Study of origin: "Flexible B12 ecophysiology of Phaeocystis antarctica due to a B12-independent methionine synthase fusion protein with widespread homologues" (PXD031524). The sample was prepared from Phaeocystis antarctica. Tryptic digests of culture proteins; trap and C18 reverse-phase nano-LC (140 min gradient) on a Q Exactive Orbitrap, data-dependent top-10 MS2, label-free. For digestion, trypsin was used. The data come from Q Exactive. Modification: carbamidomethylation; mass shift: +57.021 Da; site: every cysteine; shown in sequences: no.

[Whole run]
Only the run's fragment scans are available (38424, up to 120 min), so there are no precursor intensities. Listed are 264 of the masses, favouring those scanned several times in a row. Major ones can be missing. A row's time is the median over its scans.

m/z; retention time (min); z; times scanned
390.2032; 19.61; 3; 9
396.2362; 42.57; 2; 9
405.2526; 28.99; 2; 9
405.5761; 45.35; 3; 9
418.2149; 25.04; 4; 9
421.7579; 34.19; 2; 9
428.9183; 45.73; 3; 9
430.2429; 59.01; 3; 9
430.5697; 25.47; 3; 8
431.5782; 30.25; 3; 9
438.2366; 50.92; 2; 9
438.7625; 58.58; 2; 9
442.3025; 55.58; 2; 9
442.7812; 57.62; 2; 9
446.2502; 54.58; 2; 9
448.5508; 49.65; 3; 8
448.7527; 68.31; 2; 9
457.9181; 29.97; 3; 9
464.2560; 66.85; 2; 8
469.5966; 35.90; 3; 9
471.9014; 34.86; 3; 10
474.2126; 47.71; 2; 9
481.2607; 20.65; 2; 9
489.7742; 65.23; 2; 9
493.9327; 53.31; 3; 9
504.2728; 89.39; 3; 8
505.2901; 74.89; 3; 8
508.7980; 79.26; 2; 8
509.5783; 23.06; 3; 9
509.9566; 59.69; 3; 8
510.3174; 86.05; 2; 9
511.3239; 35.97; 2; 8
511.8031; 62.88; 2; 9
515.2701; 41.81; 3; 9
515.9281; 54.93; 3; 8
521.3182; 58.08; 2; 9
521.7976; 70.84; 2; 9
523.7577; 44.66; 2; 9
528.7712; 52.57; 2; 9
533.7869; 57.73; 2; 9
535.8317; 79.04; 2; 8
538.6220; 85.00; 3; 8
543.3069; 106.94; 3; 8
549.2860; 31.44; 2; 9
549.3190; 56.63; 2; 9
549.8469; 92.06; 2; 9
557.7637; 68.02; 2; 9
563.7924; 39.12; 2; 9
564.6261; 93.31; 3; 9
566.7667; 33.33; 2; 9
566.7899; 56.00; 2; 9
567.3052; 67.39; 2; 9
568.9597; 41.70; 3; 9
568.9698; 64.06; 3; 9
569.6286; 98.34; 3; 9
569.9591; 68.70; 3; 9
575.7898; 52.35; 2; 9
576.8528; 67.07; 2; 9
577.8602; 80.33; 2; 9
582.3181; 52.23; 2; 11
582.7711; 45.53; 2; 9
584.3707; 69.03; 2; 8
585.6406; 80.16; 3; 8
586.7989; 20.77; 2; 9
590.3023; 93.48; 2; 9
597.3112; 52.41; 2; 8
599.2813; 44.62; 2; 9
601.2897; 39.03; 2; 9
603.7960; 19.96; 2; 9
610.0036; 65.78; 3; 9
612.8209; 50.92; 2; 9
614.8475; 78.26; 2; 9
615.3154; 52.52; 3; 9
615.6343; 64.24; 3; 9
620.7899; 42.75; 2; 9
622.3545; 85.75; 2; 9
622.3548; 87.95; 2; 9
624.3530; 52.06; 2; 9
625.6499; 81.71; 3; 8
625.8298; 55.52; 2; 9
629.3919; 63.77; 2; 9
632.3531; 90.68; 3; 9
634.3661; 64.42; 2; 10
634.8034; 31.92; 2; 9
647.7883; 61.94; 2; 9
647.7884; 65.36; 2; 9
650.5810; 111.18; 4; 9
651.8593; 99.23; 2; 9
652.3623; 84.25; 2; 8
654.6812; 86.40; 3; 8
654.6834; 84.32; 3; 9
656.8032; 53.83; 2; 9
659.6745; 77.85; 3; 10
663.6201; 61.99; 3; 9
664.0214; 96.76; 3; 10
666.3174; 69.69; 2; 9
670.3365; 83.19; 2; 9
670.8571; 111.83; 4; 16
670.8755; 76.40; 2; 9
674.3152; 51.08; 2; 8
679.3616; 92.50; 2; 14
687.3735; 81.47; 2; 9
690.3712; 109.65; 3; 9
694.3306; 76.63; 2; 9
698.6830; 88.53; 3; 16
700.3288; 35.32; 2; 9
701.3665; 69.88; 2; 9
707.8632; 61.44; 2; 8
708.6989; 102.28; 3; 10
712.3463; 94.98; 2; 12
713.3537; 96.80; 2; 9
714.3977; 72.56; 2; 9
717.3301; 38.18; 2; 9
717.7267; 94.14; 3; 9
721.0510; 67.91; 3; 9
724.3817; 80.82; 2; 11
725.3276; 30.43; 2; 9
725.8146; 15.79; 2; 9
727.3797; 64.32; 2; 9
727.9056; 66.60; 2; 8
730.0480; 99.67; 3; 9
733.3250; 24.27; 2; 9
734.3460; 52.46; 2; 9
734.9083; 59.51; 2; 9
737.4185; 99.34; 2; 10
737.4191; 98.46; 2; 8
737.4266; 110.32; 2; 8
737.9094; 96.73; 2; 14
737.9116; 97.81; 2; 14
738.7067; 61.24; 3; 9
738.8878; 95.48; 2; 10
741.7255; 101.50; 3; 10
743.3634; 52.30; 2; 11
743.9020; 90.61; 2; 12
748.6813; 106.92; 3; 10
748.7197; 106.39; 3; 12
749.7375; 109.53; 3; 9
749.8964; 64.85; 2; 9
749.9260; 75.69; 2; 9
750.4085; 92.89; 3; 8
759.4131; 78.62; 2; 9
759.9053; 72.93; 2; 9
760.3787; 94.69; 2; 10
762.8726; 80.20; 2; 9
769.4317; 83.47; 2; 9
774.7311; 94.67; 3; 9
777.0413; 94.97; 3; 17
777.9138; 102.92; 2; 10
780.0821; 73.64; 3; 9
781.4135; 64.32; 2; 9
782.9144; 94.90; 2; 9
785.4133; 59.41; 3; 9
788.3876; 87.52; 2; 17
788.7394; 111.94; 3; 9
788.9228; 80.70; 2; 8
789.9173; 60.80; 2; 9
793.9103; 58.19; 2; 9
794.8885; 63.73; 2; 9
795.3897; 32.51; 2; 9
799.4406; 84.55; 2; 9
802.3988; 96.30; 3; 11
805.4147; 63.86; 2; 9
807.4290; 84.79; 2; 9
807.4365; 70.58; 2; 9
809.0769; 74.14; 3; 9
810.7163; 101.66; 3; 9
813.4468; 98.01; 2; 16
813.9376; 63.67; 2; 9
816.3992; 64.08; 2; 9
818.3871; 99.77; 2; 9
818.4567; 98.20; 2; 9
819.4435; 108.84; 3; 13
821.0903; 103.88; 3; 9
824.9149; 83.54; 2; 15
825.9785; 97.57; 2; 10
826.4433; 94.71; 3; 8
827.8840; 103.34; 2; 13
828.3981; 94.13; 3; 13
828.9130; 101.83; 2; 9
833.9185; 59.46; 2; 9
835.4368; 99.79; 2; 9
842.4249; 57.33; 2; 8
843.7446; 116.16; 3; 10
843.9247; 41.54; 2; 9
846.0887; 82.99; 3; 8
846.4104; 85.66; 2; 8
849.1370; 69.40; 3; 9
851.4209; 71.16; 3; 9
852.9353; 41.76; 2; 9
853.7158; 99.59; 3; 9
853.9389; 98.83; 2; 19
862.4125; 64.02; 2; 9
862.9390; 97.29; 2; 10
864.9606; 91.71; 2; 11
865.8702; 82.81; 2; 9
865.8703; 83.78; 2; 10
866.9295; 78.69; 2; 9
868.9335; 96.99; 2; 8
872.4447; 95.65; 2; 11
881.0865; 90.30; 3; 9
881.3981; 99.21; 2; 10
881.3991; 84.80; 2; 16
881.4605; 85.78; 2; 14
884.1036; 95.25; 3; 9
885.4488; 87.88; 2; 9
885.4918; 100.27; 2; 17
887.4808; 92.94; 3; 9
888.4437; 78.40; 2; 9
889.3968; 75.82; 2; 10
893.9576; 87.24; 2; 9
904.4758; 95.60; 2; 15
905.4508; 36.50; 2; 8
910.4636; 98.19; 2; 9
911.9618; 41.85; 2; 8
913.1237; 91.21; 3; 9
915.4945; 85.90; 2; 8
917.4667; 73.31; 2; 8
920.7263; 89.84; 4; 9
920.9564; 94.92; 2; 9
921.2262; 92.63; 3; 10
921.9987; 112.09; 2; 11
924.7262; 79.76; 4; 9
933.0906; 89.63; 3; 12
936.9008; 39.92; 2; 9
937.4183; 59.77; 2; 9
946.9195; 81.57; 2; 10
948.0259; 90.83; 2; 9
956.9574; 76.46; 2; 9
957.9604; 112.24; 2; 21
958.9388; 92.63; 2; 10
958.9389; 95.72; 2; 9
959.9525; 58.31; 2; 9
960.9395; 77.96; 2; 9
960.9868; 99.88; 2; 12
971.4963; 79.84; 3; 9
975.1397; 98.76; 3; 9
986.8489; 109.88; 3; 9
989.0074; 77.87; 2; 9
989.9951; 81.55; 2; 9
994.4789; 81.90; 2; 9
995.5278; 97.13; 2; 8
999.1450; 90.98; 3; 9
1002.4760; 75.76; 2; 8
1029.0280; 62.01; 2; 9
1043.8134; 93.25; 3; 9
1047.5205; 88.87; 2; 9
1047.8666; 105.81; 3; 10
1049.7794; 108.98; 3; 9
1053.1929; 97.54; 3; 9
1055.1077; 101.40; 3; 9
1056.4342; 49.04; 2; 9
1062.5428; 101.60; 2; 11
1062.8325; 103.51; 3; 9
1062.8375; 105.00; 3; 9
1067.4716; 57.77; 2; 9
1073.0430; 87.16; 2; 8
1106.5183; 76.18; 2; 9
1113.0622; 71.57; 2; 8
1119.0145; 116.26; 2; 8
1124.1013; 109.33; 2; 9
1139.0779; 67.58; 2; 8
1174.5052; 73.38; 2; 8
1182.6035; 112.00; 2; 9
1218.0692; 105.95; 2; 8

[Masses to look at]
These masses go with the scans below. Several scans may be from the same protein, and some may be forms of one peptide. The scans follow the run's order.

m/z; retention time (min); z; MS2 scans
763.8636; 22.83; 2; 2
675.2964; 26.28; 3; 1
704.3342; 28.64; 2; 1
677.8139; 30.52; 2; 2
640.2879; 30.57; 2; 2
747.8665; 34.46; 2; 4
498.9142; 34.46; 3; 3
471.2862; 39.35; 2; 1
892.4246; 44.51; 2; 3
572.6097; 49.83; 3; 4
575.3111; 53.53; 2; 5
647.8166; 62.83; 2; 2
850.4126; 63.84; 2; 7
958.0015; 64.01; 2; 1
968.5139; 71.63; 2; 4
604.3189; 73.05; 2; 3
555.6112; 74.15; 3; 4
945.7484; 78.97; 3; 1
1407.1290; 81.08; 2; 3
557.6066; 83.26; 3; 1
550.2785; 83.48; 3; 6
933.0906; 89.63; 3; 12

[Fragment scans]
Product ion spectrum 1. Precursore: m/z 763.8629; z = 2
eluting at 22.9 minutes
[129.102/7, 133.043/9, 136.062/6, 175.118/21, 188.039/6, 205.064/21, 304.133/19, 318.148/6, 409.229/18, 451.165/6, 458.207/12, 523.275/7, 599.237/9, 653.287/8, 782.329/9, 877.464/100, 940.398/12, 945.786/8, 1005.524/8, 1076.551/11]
Likeliest peptide: GM[Oxidation]VM[Oxidation]AQPGSINPHR
Est. probability: 0.99
Fragment annotation: [(175.118, "y1"), (205.064, "b2"), (304.133, "b3"), (318.148, "int VM[Oxidation]A"), (409.229, "y3"), (451.165, "b4"), (458.207, "b5-CH4SO"), (523.275, "y4"), (877.464, "y8"), (1005.524, "y9"), (1076.551, "y10")]

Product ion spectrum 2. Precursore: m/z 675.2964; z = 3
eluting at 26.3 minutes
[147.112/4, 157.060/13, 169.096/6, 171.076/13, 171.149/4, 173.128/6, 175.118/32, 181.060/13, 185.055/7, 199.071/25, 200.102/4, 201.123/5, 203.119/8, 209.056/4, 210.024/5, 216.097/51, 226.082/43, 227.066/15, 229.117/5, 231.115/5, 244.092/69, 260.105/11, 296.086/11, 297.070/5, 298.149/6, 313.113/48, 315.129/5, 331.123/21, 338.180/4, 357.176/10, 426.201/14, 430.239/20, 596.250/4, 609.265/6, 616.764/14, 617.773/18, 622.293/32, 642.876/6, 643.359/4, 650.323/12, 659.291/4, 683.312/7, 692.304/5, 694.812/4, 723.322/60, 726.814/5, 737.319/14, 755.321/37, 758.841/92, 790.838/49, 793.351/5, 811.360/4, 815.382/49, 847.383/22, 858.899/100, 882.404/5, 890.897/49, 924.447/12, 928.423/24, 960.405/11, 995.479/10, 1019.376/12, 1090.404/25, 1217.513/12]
Likeliest peptide: NESLAGAM[Oxidation]PERDDSCTVR
Est. probability: 0.99
Fragment annotation: [(173.128, "int SL-CO"), (175.118, "y1"), (200.102, "int AGA"), (201.123, "int SL"), (216.097, "a2"), (226.082, "b2-H2O"), (227.066, "b2-NH3"), (244.092, "b2"), (313.113, "b3-H2O"), (331.123, "b3"), (426.201, "b4-H2O"), (609.265, "y10-NH3^2"), (617.773, "y10^2"), (622.293, "y5"), (694.812, "y12-CH4SO^2"), (723.322, "y13-CH4SO^2"), (726.814, "y12^2"), (737.319, "y6"), (755.321, "y13^2"), (758.841, "y14-CH4SO^2"), (790.838, "y14^2"), (815.382, "y15-CH4SO^2"), (847.383, "y15^2"), (858.899, "y16-CH4SO^2"), (890.897, "y16^2"), (1217.513, "y10-NH3")]

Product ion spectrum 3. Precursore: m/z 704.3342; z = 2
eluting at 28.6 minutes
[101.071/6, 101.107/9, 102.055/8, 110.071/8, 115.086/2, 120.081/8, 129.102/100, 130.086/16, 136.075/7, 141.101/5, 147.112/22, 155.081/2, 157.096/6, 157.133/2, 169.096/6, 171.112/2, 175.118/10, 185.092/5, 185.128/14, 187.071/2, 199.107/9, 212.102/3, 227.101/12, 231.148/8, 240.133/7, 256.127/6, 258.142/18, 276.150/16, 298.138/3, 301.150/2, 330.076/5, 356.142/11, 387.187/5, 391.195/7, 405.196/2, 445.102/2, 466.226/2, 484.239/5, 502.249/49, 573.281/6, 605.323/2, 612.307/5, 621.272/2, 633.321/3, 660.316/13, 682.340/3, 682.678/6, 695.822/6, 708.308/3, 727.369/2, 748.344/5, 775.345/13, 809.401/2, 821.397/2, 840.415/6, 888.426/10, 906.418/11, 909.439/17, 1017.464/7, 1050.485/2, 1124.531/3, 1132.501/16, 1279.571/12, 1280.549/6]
Likeliest peptide: KFDEIDSAPEEK
Est. probability: 0.99
Fragment annotation: [(101.107, "a1"), (102.055, "imm E"), (120.081, "imm F"), (129.102, "y1-H2O"), (130.086, "y1-NH3"), (141.101, "int AP-CO"), (147.112, "y1"), (169.096, "int AP"), (199.107, "int PE-CO"), (227.101, "int PE"), (256.127, "int SAP"), (258.142, "y2-H2O"), (276.150, "y2"), (298.138, "int APE"), (356.142, "int PEE"), (387.187, "y3-H2O"), (391.195, "b3"), (405.196, "y3"), (484.239, "y4-H2O"), (502.249, "y4"), (573.281, "y5"), (605.323, "a5"), (633.321, "b5"), (660.316, "y6"), (695.822, "precursor-NH3^2"), (748.344, "b6"), (775.345, "y7"), (888.426, "y8"), (906.418, "b8"), (1017.464, "y9"), (1132.501, "b10"), (1279.571, "y11")]

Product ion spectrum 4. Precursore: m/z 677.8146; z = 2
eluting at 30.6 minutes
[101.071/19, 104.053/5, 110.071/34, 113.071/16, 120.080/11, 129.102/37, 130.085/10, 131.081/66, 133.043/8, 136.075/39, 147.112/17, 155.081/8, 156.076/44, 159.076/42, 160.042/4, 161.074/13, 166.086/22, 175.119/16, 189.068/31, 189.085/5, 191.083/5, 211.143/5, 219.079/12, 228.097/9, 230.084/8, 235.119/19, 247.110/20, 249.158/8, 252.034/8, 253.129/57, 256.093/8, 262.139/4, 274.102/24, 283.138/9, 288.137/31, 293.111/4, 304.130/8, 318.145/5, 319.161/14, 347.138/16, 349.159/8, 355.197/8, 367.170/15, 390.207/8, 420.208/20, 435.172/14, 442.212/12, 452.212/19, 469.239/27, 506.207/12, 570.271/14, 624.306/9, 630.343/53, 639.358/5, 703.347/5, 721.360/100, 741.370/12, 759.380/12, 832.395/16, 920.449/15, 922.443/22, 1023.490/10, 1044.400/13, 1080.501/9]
Likeliest peptide: GMVM[Oxidation]AQPGSINPH
Est. probability: 0.99
Fragment annotation: [(101.071, "imm Q"), (104.053, "imm M"), (110.071, "imm H"), (156.076, "y1"), (161.074, "a2"), (189.068, "b2"), (235.119, "y2-H2O"), (253.129, "y2"), (283.138, "int QPG"), (288.137, "b3"), (318.145, "int VM[Oxidation]A"), (347.138, "int M[Oxidation]AQ"), (349.159, "y3-H2O"), (355.197, "int PGSI"), (367.170, "y3"), (435.172, "b4"), (442.212, "b5-CH4SO"), (469.239, "int PGSIN"), (506.207, "b5"), (570.271, "b6-CH4SO"), (624.306, "y6"), (703.347, "y7-H2O"), (721.360, "y7"), (832.395, "y8-NH3"), (920.449, "y9")]

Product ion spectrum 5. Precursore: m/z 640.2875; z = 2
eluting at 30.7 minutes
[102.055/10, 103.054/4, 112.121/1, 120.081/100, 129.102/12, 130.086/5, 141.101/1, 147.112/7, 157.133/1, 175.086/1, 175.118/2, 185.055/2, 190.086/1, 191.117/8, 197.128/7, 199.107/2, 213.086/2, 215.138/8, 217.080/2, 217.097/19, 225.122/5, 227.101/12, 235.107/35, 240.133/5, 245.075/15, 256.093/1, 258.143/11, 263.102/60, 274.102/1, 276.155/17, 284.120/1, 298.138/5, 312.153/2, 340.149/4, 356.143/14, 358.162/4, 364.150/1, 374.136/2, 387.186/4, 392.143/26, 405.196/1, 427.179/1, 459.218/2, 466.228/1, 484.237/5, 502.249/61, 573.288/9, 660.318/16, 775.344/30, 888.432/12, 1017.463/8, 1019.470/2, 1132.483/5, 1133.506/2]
Against scan 3, the neutral mass is about 128.09 Da lighter. The peaks in common include scan 3's y2, y3, y4, y5, y6, y7, y8 and y9. Shifted by that mass: scan 3's b3 to 263.102 (b2 here).
Likeliest peptide: FDEIDSAPEEK
Est. probability: 0.99
Fragment annotation: [(102.055, "imm E"), (120.081, "imm F"), (129.102, "y1-H2O"), (130.086, "y1-NH3"), (147.112, "y1"), (199.107, "int PE-CO"), (217.080, "int DE-CO"), (227.101, "int PE"), (235.107, "a2"), (245.075, "int DE"), (256.093, "int DSA-H2O"), (258.143, "y2-H2O"), (263.102, "b2"), (274.102, "int DSA"), (276.155, "y2"), (298.138, "int APE"), (340.149, "int DEI-H2O"), (356.143, "int PEE"), (358.162, "int DEI"), (364.150, "a3"), (374.136, "b3-H2O"), (387.186, "y3-H2O"), (392.143, "b3"), (405.196, "y3"), (427.179, "int APEE"), (484.237, "y4-H2O"), (502.249, "y4"), (573.288, "y5"), (660.318, "y6"), (775.344, "y7"), (888.432, "y8"), (1017.463, "y9")]

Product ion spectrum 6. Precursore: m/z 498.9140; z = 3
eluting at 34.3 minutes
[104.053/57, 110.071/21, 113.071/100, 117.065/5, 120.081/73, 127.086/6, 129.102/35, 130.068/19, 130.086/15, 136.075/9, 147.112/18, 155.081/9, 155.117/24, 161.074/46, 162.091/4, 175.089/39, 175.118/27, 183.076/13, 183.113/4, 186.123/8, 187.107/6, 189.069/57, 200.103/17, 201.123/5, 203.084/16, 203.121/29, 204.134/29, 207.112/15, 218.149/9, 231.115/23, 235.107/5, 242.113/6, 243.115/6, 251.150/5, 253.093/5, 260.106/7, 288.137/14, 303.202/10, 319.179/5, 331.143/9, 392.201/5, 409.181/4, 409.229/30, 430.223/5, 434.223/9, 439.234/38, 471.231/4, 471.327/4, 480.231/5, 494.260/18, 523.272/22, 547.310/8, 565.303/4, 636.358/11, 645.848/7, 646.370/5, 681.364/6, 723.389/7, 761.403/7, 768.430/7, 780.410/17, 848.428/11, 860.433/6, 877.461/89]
Compared with scan 1, the neutral mass is about 31.99 Da lighter. Shared peaks include scan 1's y1, y3, y4 and y8.
Likeliest peptide: GMVMAQPGSINPHR
Est. probability: 0.99
Fragment annotation: [(104.053, "imm M"), (110.071, "imm H"), (127.086, "int PG-CO"), (155.081, "int PG"), (161.074, "a2"), (175.089, "int MA-CO"), (175.118, "y1"), (183.113, "int SI-H2O"), (189.069, "b2"), (200.103, "int AQ"), (201.123, "int SI"), (203.084, "int MA"), (203.121, "int MV-CO"), (231.115, "int MV"), (242.113, "int PGS"), (288.137, "b3"), (331.143, "int MAQ"), (392.201, "y3-NH3"), (409.229, "y3"), (439.234, "y8^2"), (494.260, "y9-H2O^2"), (523.272, "y4"), (636.358, "y5"), (723.389, "y6"), (780.410, "y7"), (860.433, "y8-NH3"), (877.461, "y8")]

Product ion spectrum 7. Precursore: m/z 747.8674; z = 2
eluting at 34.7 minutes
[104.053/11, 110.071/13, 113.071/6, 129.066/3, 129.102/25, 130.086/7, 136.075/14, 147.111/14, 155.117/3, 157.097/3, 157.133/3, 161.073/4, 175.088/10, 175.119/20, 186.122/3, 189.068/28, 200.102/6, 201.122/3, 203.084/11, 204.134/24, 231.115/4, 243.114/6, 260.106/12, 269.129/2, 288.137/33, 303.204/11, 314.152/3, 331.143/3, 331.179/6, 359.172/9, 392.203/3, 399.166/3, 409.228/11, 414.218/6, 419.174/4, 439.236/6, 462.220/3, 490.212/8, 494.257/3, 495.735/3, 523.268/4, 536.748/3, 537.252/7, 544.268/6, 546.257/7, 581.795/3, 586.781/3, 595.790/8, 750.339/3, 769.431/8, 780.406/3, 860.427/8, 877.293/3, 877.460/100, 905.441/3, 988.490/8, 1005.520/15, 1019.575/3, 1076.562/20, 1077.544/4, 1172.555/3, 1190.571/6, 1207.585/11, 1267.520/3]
The same neutral mass as scan 6, at another charge and at about the same time. The peaks in common include scan 6's b2, b3, y1, y3, y4, y7, y8 and y8^2.
Likeliest peptide: GMVMAQPGSINPHR
Est. probability: 0.99
Fragment annotation: [(104.053, "imm M"), (110.071, "imm H"), (161.073, "a2"), (175.088, "int MA-CO"), (175.119, "y1"), (189.068, "b2"), (200.102, "int AQ"), (201.122, "int SI"), (203.084, "int MA"), (231.115, "int MV"), (288.137, "b3"), (331.143, "int MAQ"), (392.203, "y3-NH3"), (409.228, "y3"), (419.174, "b4"), (439.236, "y8^2"), (462.220, "a5"), (490.212, "b5"), (494.257, "y9-H2O^2"), (523.268, "y4"), (595.790, "y11-NH3^2"), (780.406, "y7"), (860.427, "y8-NH3"), (877.460, "y8"), (988.490, "y9-NH3"), (1005.520, "y9"), (1076.562, "y10"), (1190.571, "y11-NH3"), (1207.585, "y11")]

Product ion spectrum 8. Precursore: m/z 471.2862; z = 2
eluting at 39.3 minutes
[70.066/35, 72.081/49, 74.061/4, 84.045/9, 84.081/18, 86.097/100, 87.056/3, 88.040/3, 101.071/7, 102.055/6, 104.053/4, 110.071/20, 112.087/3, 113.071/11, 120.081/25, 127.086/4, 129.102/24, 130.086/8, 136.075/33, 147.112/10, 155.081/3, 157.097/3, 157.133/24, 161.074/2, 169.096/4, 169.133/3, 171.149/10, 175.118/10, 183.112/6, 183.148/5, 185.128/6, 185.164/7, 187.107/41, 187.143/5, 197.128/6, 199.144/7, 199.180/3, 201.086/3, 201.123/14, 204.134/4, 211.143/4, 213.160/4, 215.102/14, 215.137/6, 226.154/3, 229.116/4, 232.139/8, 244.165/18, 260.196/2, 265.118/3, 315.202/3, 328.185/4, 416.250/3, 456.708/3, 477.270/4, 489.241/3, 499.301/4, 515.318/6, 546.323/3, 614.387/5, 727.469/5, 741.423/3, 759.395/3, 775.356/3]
Likeliest peptide: DVLVVTAPK
Est. probability: 0.99
Fragment annotation: [(70.066, "imm P"), (72.081, "imm V"), (74.061, "imm T"), (84.081, "imm K-NH3"), (86.097, "imm L/I"), (88.040, "a1"), (129.102, "y1-H2O"), (130.086, "y1-NH3"), (147.112, "y1"), (169.096, "int AP"), (171.149, "int VV-CO"), (183.112, "int VT-H2O"), (185.164, "int VL-CO"), (187.107, "a2"), (199.144, "int VV"), (201.123, "int VT"), (213.160, "int VL"), (215.102, "b2"), (226.154, "y2-H2O"), (244.165, "y2"), (315.202, "y3"), (328.185, "b3"), (416.250, "y4"), (515.318, "y5"), (614.387, "y6"), (727.469, "y7")]

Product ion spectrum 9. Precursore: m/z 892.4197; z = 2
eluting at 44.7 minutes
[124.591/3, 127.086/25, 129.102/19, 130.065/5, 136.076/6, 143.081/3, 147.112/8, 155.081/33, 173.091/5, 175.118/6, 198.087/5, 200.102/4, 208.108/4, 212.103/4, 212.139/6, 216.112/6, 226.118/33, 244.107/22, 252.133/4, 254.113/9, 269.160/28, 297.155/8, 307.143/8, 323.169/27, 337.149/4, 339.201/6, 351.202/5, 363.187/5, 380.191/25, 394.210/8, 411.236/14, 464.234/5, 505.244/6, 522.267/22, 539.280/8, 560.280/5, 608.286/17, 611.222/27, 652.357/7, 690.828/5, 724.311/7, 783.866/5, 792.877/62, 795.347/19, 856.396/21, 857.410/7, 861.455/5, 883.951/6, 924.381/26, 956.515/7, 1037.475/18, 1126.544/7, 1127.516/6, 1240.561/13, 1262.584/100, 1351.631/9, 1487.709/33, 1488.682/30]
Likeliest peptide: GWATQNGNVTFSGTSEK
Est. probability: 0.90
Fragment annotation: [(129.102, "y1-H2O"), (147.112, "y1"), (216.112, "a2"), (244.107, "b2"), (363.187, "y3"), (464.234, "y4"), (608.286, "y6"), (856.396, "y8"), (1126.544, "y11"), (1240.561, "y12"), (1351.631, "y13-NH3")]

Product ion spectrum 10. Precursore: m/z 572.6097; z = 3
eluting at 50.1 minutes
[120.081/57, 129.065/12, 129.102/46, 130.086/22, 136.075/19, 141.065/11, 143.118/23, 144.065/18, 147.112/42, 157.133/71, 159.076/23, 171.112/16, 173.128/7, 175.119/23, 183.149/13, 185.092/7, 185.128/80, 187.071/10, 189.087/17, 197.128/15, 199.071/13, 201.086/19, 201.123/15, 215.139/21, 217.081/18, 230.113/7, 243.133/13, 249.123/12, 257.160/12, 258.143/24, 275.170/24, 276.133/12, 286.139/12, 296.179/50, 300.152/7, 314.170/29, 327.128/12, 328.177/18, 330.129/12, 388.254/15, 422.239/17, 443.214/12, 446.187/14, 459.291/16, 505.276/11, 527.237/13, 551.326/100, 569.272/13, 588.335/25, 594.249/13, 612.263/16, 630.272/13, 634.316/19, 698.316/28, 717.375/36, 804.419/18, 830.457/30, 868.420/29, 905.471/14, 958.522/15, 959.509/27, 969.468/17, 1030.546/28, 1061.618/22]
Likeliest peptide: DTQTTTVTGIEM[Oxidation]FQK
Est. probability: 0.99
Fragment annotation: [(120.081, "imm F"), (129.102, "y1-H2O"), (130.086, "y1-NH3"), (147.112, "y1"), (189.087, "a2"), (199.071, "b2-H2O"), (217.081, "b2"), (257.160, "y2-H2O"), (258.143, "y2-NH3"), (275.170, "y2"), (300.152, "int GIE"), (327.128, "b3-H2O"), (422.239, "y3"), (446.187, "b4"), (505.276, "y4-CH4SO"), (569.272, "y4"), (630.272, "b6-H2O"), (634.316, "y5-CH4SO"), (698.316, "y5"), (804.419, "y7-CH4SO"), (868.420, "y7"), (905.471, "y8-CH4SO"), (969.468, "y8")]

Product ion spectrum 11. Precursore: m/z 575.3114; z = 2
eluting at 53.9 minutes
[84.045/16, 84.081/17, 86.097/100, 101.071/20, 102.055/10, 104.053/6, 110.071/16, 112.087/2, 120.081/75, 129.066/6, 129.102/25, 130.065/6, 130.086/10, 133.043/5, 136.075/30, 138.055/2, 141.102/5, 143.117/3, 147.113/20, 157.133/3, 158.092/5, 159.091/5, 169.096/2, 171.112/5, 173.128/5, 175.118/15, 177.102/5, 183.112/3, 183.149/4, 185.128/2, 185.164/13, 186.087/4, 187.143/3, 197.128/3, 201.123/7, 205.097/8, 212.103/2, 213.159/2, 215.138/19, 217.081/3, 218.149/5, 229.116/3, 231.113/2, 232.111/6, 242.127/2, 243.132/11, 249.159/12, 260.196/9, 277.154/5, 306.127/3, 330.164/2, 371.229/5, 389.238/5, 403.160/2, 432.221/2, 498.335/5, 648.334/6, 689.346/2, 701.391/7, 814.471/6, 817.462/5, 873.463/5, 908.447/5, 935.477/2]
Likeliest peptide: FGQSELVELK
Est. probability: 0.99
Fragment annotation: [(84.045, "imm E-H2O"), (84.081, "imm K-NH3"), (86.097, "imm L/I"), (101.071, "imm Q"), (102.055, "imm E"), (120.081, "imm F"), (129.102, "y1-H2O"), (130.086, "y1-NH3"), (147.113, "y1"), (158.092, "int GQ-CO"), (177.102, "a2"), (185.164, "int LV-CO"), (186.087, "int GQ"), (201.123, "int VE-CO"), (205.097, "b2"), (213.159, "int LV"), (215.138, "int EL-CO"), (217.081, "int SE"), (229.116, "int VE"), (243.132, "int EL"), (260.196, "y2"), (330.164, "int SEL"), (371.229, "y3-H2O"), (389.238, "y3"), (403.160, "b4-NH3"), (817.462, "y7")]

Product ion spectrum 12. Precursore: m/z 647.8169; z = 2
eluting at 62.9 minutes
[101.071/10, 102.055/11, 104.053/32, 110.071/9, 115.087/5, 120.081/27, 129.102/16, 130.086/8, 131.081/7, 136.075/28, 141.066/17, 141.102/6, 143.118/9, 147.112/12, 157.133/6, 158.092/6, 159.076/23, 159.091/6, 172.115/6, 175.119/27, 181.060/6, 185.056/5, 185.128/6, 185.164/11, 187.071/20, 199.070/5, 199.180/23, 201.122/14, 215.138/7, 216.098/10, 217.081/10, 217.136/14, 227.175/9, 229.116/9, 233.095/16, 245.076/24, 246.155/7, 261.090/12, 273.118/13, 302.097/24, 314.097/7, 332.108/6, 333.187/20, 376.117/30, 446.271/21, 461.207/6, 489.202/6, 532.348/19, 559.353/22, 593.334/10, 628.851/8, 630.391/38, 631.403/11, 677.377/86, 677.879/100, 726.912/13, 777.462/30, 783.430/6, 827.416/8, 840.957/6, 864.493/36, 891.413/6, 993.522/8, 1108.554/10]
Likeliest peptide: ADDESFALLSAR
Est. probability: 0.99
Fragment annotation: [(102.055, "imm E"), (120.081, "imm F"), (158.092, "y1-NH3"), (159.076, "a2"), (175.119, "y1"), (187.071, "b2"), (246.155, "y2"), (302.097, "b3"), (314.097, "int DES-H2O"), (332.108, "int DES"), (333.187, "y3"), (446.271, "y4"), (559.353, "y5"), (630.391, "y6"), (777.462, "y7"), (864.493, "y8"), (993.522, "y9"), (1108.554, "y10")]

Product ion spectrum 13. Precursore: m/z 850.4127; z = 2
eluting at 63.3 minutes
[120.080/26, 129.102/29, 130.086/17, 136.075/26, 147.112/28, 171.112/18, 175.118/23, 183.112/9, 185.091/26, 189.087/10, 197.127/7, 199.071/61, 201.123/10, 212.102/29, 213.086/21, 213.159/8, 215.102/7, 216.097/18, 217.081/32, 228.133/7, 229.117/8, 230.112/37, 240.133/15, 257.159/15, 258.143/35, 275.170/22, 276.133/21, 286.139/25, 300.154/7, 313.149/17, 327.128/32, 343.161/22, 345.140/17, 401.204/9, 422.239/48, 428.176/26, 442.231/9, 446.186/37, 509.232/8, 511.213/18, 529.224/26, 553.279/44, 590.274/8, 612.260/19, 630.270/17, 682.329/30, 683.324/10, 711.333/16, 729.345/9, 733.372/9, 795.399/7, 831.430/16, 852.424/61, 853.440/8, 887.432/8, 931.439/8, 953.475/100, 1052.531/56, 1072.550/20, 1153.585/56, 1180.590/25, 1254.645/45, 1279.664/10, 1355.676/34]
Relative to scan 10, this peptide measures about 16.00 Da lighter. Recurring here: scan 10's b2, b4, y1, y2 and y3. Moved by the same mass: that scan's y4 to 553.279, y5 to 682.329, y7 to 852.424, y8 to 953.475.
Likeliest peptide: DTQTTTVTGIEMFQK
Est. probability: 0.99
Fragment annotation: [(120.080, "imm F"), (129.102, "y1-H2O"), (130.086, "y1-NH3"), (147.112, "y1"), (171.112, "int GI"), (183.112, "int TV-H2O"), (189.087, "a2"), (199.071, "b2-H2O"), (201.123, "int TV"), (212.102, "int TQ-H2O"), (217.081, "b2"), (230.112, "int TQ"), (257.159, "y2-H2O"), (258.143, "y2-NH3"), (275.170, "y2"), (276.133, "int FQ"), (300.154, "int GIE"), (327.128, "b3-H2O"), (345.140, "b3"), (401.204, "int TGIE"), (422.239, "y3"), (428.176, "b4-H2O"), (446.186, "b4"), (529.224, "b5-H2O"), (553.279, "y4"), (630.270, "b6-H2O"), (682.329, "y5"), (729.345, "b7-H2O"), (733.372, "y13-H2O^2"), (795.399, "y6"), (852.424, "y7"), (953.475, "y8"), (1052.531, "y9"), (1153.585, "y10"), (1254.645, "y11"), (1355.676, "y12")]

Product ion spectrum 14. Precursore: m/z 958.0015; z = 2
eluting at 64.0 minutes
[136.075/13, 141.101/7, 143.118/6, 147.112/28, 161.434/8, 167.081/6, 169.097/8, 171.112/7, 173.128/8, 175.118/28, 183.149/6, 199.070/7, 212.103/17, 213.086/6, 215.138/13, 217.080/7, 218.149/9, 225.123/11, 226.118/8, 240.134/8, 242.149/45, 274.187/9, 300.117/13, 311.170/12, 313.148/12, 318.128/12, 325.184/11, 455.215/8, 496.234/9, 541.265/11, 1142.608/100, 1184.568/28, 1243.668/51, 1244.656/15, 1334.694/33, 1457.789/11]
Likeliest peptide: IQSETLTPDELQQTIAK
Est. probability: 0.90
Fragment annotation: [(147.112, "y1"), (199.070, "int SE-H2O"), (213.086, "int PD"), (215.138, "int TL"), (217.080, "int SE"), (218.149, "y2"), (225.123, "b2-NH3"), (242.149, "b2"), (300.117, "int SET-H2O"), (311.170, "b3-H2O"), (318.128, "int SET"), (455.215, "int PDEL"), (541.265, "b5-H2O"), (1142.608, "y10"), (1243.668, "y11"), (1457.789, "y13")]

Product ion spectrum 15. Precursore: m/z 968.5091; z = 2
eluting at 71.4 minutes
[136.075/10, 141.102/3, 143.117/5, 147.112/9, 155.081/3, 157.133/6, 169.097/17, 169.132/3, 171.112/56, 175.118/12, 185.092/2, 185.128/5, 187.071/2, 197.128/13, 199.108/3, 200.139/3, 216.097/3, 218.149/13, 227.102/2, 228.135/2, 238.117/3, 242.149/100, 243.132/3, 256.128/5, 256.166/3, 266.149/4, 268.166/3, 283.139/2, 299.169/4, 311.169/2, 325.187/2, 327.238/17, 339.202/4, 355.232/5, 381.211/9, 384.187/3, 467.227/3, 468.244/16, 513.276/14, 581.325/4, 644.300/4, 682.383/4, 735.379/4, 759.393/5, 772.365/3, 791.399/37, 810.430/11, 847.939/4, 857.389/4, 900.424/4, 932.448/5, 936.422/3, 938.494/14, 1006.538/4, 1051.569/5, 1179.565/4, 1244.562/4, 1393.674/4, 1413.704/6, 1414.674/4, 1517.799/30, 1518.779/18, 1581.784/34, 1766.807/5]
Likeliest peptide: VAALPASQM[Oxidation]IQQTLSYAK
Est. probability: 0.99
Fragment annotation: [(136.075, "imm Y"), (141.102, "int PA-CO"), (143.117, "a2"), (147.112, "y1"), (157.133, "int AL-CO"), (169.097, "int PA"), (171.112, "b2"), (185.128, "int AL"), (200.139, "y2-H2O"), (216.097, "int SQ"), (218.149, "y2"), (238.117, "int PAS-H2O"), (242.149, "b3"), (256.128, "int PAS"), (256.166, "int AAL"), (327.238, "a4"), (355.232, "b4"), (381.211, "y3"), (384.187, "int PASQ"), (468.244, "y4"), (581.325, "y5"), (644.300, "int PASQM[Oxidation]I"), (682.383, "y6"), (759.393, "y14-CH4SO^2"), (791.399, "y14^2"), (810.430, "y7"), (847.939, "y15^2"), (938.494, "y8"), (1051.569, "y9"), (1413.704, "y12"), (1581.784, "y14")]

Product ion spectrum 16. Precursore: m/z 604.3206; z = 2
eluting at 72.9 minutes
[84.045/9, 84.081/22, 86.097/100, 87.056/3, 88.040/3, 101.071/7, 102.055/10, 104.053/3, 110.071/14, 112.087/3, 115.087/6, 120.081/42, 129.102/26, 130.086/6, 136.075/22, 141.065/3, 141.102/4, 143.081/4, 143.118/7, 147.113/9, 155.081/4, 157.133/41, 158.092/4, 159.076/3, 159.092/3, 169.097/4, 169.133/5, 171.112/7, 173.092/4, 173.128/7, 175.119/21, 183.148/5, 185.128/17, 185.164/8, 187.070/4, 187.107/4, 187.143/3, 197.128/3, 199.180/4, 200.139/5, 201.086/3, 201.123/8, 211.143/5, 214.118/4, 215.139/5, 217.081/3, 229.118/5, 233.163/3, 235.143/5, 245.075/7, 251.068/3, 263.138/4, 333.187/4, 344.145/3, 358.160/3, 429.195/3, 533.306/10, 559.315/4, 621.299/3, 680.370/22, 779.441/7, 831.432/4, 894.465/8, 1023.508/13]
Likeliest peptide: AIEDVFSITGR
Est. probability: 0.99
Fragment annotation: [(84.045, "imm E-H2O"), (86.097, "imm L/I"), (88.040, "imm D"), (102.055, "imm E"), (112.087, "imm R-NH3"), (120.081, "imm F"), (141.065, "int TG-H2O"), (157.133, "a2"), (158.092, "y1-NH3"), (159.076, "int TG"), (173.128, "int SI-CO"), (175.119, "y1"), (185.128, "b2"), (187.143, "int IT-CO"), (197.128, "int IT-H2O"), (201.123, "int SI"), (215.139, "int IT"), (217.081, "int ED-CO"), (245.075, "int ED"), (333.187, "y3"), (344.145, "int EDV"), (358.160, "int IED"), (429.195, "b4"), (533.306, "y5"), (680.370, "y6"), (779.441, "y7"), (894.465, "y8"), (1023.508, "y9")]

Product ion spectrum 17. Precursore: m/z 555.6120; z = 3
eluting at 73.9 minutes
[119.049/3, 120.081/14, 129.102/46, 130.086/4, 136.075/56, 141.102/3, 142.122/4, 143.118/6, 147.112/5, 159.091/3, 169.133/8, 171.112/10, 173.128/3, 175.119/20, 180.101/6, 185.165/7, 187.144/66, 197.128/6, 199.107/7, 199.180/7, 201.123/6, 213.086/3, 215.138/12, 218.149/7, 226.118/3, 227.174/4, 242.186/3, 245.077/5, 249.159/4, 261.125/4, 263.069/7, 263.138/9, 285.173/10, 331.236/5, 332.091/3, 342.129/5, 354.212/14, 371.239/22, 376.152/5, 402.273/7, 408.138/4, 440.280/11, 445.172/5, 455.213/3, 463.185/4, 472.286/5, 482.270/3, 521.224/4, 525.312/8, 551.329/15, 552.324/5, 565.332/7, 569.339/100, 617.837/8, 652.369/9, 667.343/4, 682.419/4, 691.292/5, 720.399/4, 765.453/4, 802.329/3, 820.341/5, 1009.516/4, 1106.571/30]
Likeliest peptide: LM[Oxidation]DSIDEYIPTPVR
Est. probability: 0.99
Fragment annotation: [(136.075, "imm Y"), (171.112, "int PT-CO"), (173.128, "int SI-CO"), (175.119, "y1"), (197.128, "b2-CH4SO"), (199.107, "int PT"), (201.123, "int SI"), (245.077, "int DE"), (261.125, "b2"), (263.069, "int M[Oxidation]D"), (285.173, "y5^2"), (354.212, "y3-NH3"), (371.239, "y3"), (376.152, "b3"), (408.138, "int DEY"), (445.172, "b4-H2O"), (463.185, "b4"), (472.286, "y4"), (521.224, "int IDEY"), (551.329, "y5-H2O"), (569.339, "y5"), (682.419, "y6"), (691.292, "b6"), (802.329, "b7-H2O"), (820.341, "b7")]

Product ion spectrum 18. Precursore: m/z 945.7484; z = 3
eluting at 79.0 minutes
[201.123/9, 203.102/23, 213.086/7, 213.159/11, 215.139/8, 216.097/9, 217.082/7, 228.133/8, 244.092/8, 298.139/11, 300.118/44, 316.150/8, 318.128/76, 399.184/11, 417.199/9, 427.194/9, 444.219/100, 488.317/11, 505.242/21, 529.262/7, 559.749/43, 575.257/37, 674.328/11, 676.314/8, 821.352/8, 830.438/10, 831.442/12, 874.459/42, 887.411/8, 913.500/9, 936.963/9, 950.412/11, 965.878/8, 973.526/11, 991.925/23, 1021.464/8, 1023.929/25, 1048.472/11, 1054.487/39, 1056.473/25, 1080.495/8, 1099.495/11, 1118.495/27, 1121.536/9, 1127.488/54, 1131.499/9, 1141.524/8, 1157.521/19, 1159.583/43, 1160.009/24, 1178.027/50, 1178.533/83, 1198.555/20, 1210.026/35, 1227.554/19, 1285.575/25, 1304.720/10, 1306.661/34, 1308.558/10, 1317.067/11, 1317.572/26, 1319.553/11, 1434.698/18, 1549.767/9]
Likeliest peptide: TTDVTGTIVQFTGDDGSPAEM[Oxidation]VMPGDR and a sodium ion in place of a proton (+21.982 Da), position not fixed by the fragments
Est. probability: 0.40
Fragment annotation: [(203.102, "b2"), (298.139, "int PAE"), (300.118, "b3-H2O"), (316.150, "int TDV"), (318.128, "b3"), (399.184, "b4-H2O"), (417.199, "b4"), (427.194, "y4-NH3"), (444.219, "y4"), (559.749, "y10^2"), (575.257, "b6"), (674.328, "y6"), (676.314, "b7"), (821.352, "y7"), (950.412, "y8"), (965.878, "y18-NH3^2"), (991.925, "y19-CH4SO^2"), (1023.929, "y19^2"), (1118.495, "y10"), (1141.524, "y11-CH4SO"), (1178.027, "y23-CH4SO^2"), (1178.533, "y23-CH4SO^2 13C"), (1198.555, "y12-CH4SO"), (1210.026, "y23^2"), (1308.558, "y25-NH3^2"), (1317.067, "y25^2"), (1317.572, "y25^2 13C")]

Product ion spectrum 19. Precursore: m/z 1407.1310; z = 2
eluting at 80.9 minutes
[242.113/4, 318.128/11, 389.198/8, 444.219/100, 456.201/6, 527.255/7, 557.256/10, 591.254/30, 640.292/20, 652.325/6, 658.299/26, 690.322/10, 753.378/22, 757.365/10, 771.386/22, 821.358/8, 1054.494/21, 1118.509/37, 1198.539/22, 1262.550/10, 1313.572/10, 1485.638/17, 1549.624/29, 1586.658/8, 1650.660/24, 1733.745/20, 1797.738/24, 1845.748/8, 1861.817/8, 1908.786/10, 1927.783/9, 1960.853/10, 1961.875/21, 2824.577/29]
Likeliest peptide: TTDVTGTIVQFTGDDGSPAEMVM[Oxidation]PGDR
Est. probability: 0.90
Fragment annotation: [(242.113, "int GSP"), (318.128, "b3"), (444.219, "y4"), (527.255, "y5-CH4SO"), (557.256, "b6-H2O"), (591.254, "y5"), (658.299, "b7-H2O"), (690.322, "y6"), (757.365, "y7-CH4SO"), (771.386, "b8-H2O"), (821.358, "y7"), (1054.494, "y10-CH4SO"), (1262.550, "y12"), (1313.572, "y13-CH4SO"), (1549.624, "y15"), (1650.660, "y16"), (1733.745, "y17-CH4SO"), (1797.738, "y17"), (1908.786, "y18-NH3")]

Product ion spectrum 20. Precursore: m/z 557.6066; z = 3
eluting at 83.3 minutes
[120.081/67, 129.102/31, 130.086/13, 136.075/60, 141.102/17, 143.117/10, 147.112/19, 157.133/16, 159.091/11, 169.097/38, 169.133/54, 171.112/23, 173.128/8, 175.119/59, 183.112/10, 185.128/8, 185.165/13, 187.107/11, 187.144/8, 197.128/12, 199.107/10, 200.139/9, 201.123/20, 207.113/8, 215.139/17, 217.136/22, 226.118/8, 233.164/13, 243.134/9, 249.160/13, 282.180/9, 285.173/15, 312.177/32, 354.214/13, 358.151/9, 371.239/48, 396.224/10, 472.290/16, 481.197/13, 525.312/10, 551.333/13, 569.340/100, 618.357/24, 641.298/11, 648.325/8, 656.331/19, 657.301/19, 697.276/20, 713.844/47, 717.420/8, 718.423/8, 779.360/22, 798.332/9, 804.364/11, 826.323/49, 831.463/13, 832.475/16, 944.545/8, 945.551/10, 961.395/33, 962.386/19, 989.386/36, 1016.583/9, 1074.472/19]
Relative to scan 17, the neutral mass is about 5.98 Da heavier. The peaks in common include scan 17's y1, y3, y4, y5 and y5^2. Moved by the same mass: that scan's b7 to 826.323.
Likeliest peptide: LMDSIDEYIPTPVR with a sodium ion in place of a proton (+21.982 Da) (unlocalised)
Est. probability: 0.90
Fragment annotation: [(136.075, "imm Y"), (169.133, "int PV-CO"), (171.112, "int PT-CO"), (173.128, "int SI-CO"), (175.119, "y1"), (183.112, "int SI-H2O"), (197.128, "int PV"), (199.107, "int PT"), (201.123, "int SI"), (217.136, "a2"), (285.173, "y5^2"), (354.214, "y3-NH3"), (371.239, "y3"), (472.290, "y4"), (551.333, "y5-H2O"), (569.340, "y5"), (656.331, "y11^2"), (713.844, "y12^2"), (779.360, "y13^2"), (798.332, "a7"), (826.323, "b7"), (961.395, "a8"), (989.386, "b8")]

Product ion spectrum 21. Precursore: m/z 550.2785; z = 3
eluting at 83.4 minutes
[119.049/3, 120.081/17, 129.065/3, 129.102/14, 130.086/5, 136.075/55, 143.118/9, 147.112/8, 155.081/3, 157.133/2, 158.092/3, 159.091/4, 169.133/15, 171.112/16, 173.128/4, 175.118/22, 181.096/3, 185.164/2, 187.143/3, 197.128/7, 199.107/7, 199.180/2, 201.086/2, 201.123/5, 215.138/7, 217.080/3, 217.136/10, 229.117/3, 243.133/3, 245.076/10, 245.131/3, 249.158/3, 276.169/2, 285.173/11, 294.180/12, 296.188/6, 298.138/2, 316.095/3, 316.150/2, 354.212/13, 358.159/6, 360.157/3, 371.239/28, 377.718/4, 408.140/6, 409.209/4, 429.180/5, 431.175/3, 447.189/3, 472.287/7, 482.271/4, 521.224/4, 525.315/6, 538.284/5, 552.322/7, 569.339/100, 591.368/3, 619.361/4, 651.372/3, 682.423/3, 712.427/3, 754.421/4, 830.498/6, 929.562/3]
Against scan 17, this peptide measures about 16.00 Da lighter. Recurring here: that scan's y1, y3, y4, y5, y5^2 and y6. Moved by the same mass: that scan's b2 to 245.131, b3 to 360.157, b4 to 447.189.
Likeliest peptide: LMDSIDEYIPTPVR
Est. probability: 0.99
Fragment annotation: [(136.075, "imm Y"), (158.092, "y1-NH3"), (169.133, "int PV-CO"), (171.112, "int PT-CO"), (173.128, "int SI-CO"), (175.118, "y1"), (181.096, "int PT-H2O"), (197.128, "int PV"), (199.107, "int PT"), (201.123, "int SI"), (217.080, "int DE-CO"), (217.136, "a2"), (229.117, "int ID"), (245.076, "int DE"), (245.131, "b2"), (276.169, "y5-H2O^2"), (285.173, "y5^2"), (298.138, "int DSI-H2O"), (316.150, "int DSI"), (354.212, "y3-NH3"), (358.159, "int IDE"), (360.157, "b3"), (371.239, "y3"), (408.140, "int DEY"), (429.180, "b4-H2O"), (431.175, "int DSID"), (447.189, "b4"), (472.287, "y4"), (521.224, "int IDEY"), (569.339, "y5"), (682.423, "y6")]

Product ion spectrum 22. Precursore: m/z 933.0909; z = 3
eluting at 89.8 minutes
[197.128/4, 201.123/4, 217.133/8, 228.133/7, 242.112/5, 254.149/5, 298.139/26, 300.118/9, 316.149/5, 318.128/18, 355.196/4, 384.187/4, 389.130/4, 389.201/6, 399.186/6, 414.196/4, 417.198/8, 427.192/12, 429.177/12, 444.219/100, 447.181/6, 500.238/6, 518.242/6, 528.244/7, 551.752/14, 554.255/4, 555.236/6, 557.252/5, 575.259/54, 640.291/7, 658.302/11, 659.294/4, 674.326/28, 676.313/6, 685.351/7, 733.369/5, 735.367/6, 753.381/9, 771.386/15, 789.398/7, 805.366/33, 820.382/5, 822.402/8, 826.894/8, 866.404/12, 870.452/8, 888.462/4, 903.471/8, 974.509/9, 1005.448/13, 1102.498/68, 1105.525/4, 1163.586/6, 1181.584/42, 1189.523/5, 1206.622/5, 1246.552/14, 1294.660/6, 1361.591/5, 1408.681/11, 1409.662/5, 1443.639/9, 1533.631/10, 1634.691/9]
Compared with scan 19, the neutral mass is about 16.00 Da lighter. Recurring here: scan 19's b3 and y4. Moved by the same mass: that scan's y6 to 674.326, y7 to 805.366, y12 to 1246.552, y15 to 1533.631, y16 to 1634.691.
Likeliest peptide: TTDVTGTIVQFTGDDGSPAEMVMPGDR
Est. probability: 0.99
Fragment annotation: [(201.123, "int VT"), (228.133, "int VQ"), (242.112, "int GSP"), (298.139, "int PAE"), (300.118, "b3-H2O"), (316.149, "int TDV"), (318.128, "b3"), (389.130, "int TGDD"), (389.201, "a4"), (399.186, "b4-H2O"), (417.198, "b4"), (427.192, "y4-NH3"), (429.177, "int PAEM"), (444.219, "y4"), (500.238, "b5-H2O"), (518.242, "b5"), (528.244, "int PAEMV"), (551.752, "y10^2"), (557.252, "b6-H2O"), (575.259, "b6"), (658.302, "b7-H2O"), (674.326, "y6"), (676.313, "b7"), (771.386, "b8-H2O"), (789.398, "b8"), (805.366, "y7"), (870.452, "b9-H2O"), (888.462, "b9"), (1005.448, "y9"), (1102.498, "y10"), (1163.586, "b11"), (1189.523, "y11"), (1246.552, "y12"), (1361.591, "y13"), (1533.631, "y15"), (1634.691, "y16")]

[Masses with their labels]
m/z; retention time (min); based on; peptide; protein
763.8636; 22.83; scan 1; GM[Oxidation]VM[Oxidation]AQPGSINPHR; tufA
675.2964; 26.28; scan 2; NESLAGAM[Oxidation]PERDDSCTVR; RRM domain-containing protein (A0A7S0E5N5)
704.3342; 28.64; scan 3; KFDEIDSAPEEK; tufA
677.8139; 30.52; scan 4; GMVM[Oxidation]AQPGSINPH; tufA
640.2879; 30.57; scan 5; FDEIDSAPEEK; tufA
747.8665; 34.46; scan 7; GMVMAQPGSINPHR; tufA
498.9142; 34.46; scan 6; GMVMAQPGSINPHR; tufA
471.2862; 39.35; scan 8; DVLVVTAPK; ADP,ATP carrier protein (A0A7S0HGL0)
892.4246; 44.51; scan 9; GWATQNGNVTFSGTSEK; PCI domain-containing protein (A0A7S0E0Y0)
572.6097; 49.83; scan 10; DTQTTTVTGIEM[Oxidation]FQK; tufA
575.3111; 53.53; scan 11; FGQSELVELK; RRM domain-containing protein (A0A7S0E5N5)
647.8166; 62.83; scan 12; ADDESFALLSAR; glutamate-5-semialdehyde dehydrogenase (A0A7S0I574)
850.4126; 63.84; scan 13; DTQTTTVTGIEMFQK; tufA
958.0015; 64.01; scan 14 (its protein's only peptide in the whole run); IQSETLTPDELQQTIAK; N-acetyltransferase domain-containing protein (A0A7S0EZN1) (rests on one peptide)
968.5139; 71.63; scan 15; VAALPASQM[Oxidation]IQQTLSYAK; PCI domain-containing protein (A0A7S0E0Y0)
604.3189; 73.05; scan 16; AIEDVFSITGR; tufA
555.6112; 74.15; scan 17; LM[Oxidation]DSIDEYIPTPVR; tufA
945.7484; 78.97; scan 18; TTDVTGTIVQFTGDDGSPAEM[Oxidation]VMPGDR + a sodium ion in place of a proton (+21.982 Da) (site open) (only a guess); tufA, if the peptide is right
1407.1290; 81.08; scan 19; TTDVTGTIVQFTGDDGSPAEMVM[Oxidation]PGDR; tufA
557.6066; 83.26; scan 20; LMDSIDEYIPTPVR and a sodium ion in place of a proton (+21.982 Da), position not fixed by the fragments; tufA
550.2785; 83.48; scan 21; LMDSIDEYIPTPVR; tufA
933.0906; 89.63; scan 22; TTDVTGTIVQFTGDDGSPAEMVMPGDR; tufA

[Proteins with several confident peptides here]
- Scans 1, 3, 4, 5, 6, 7, 10, 13, 16, 17, 19, 20, 21 and 22: 8 peptides of Elongation factor Tu (tufA, G9FI86). These scans cover residues 47-58, 202-215, 224-234, 260-274, 300-313 and 345-371 of its 409 residues. Scan 18 may belong here too.
- Scans 2 and 11: 2 peptides of RRM domain-containing protein (PANT1444_LOCUS3786, A0A7S0E5N5). These scans cover residues 95-104 and 226-243 of its 373 residues.
- Scans 9 and 15: 2 peptides of PCI domain-containing protein (PANT1444_LOCUS2478, A0A7S0E0Y0). These scans cover residues 227-261 of its 267 residues.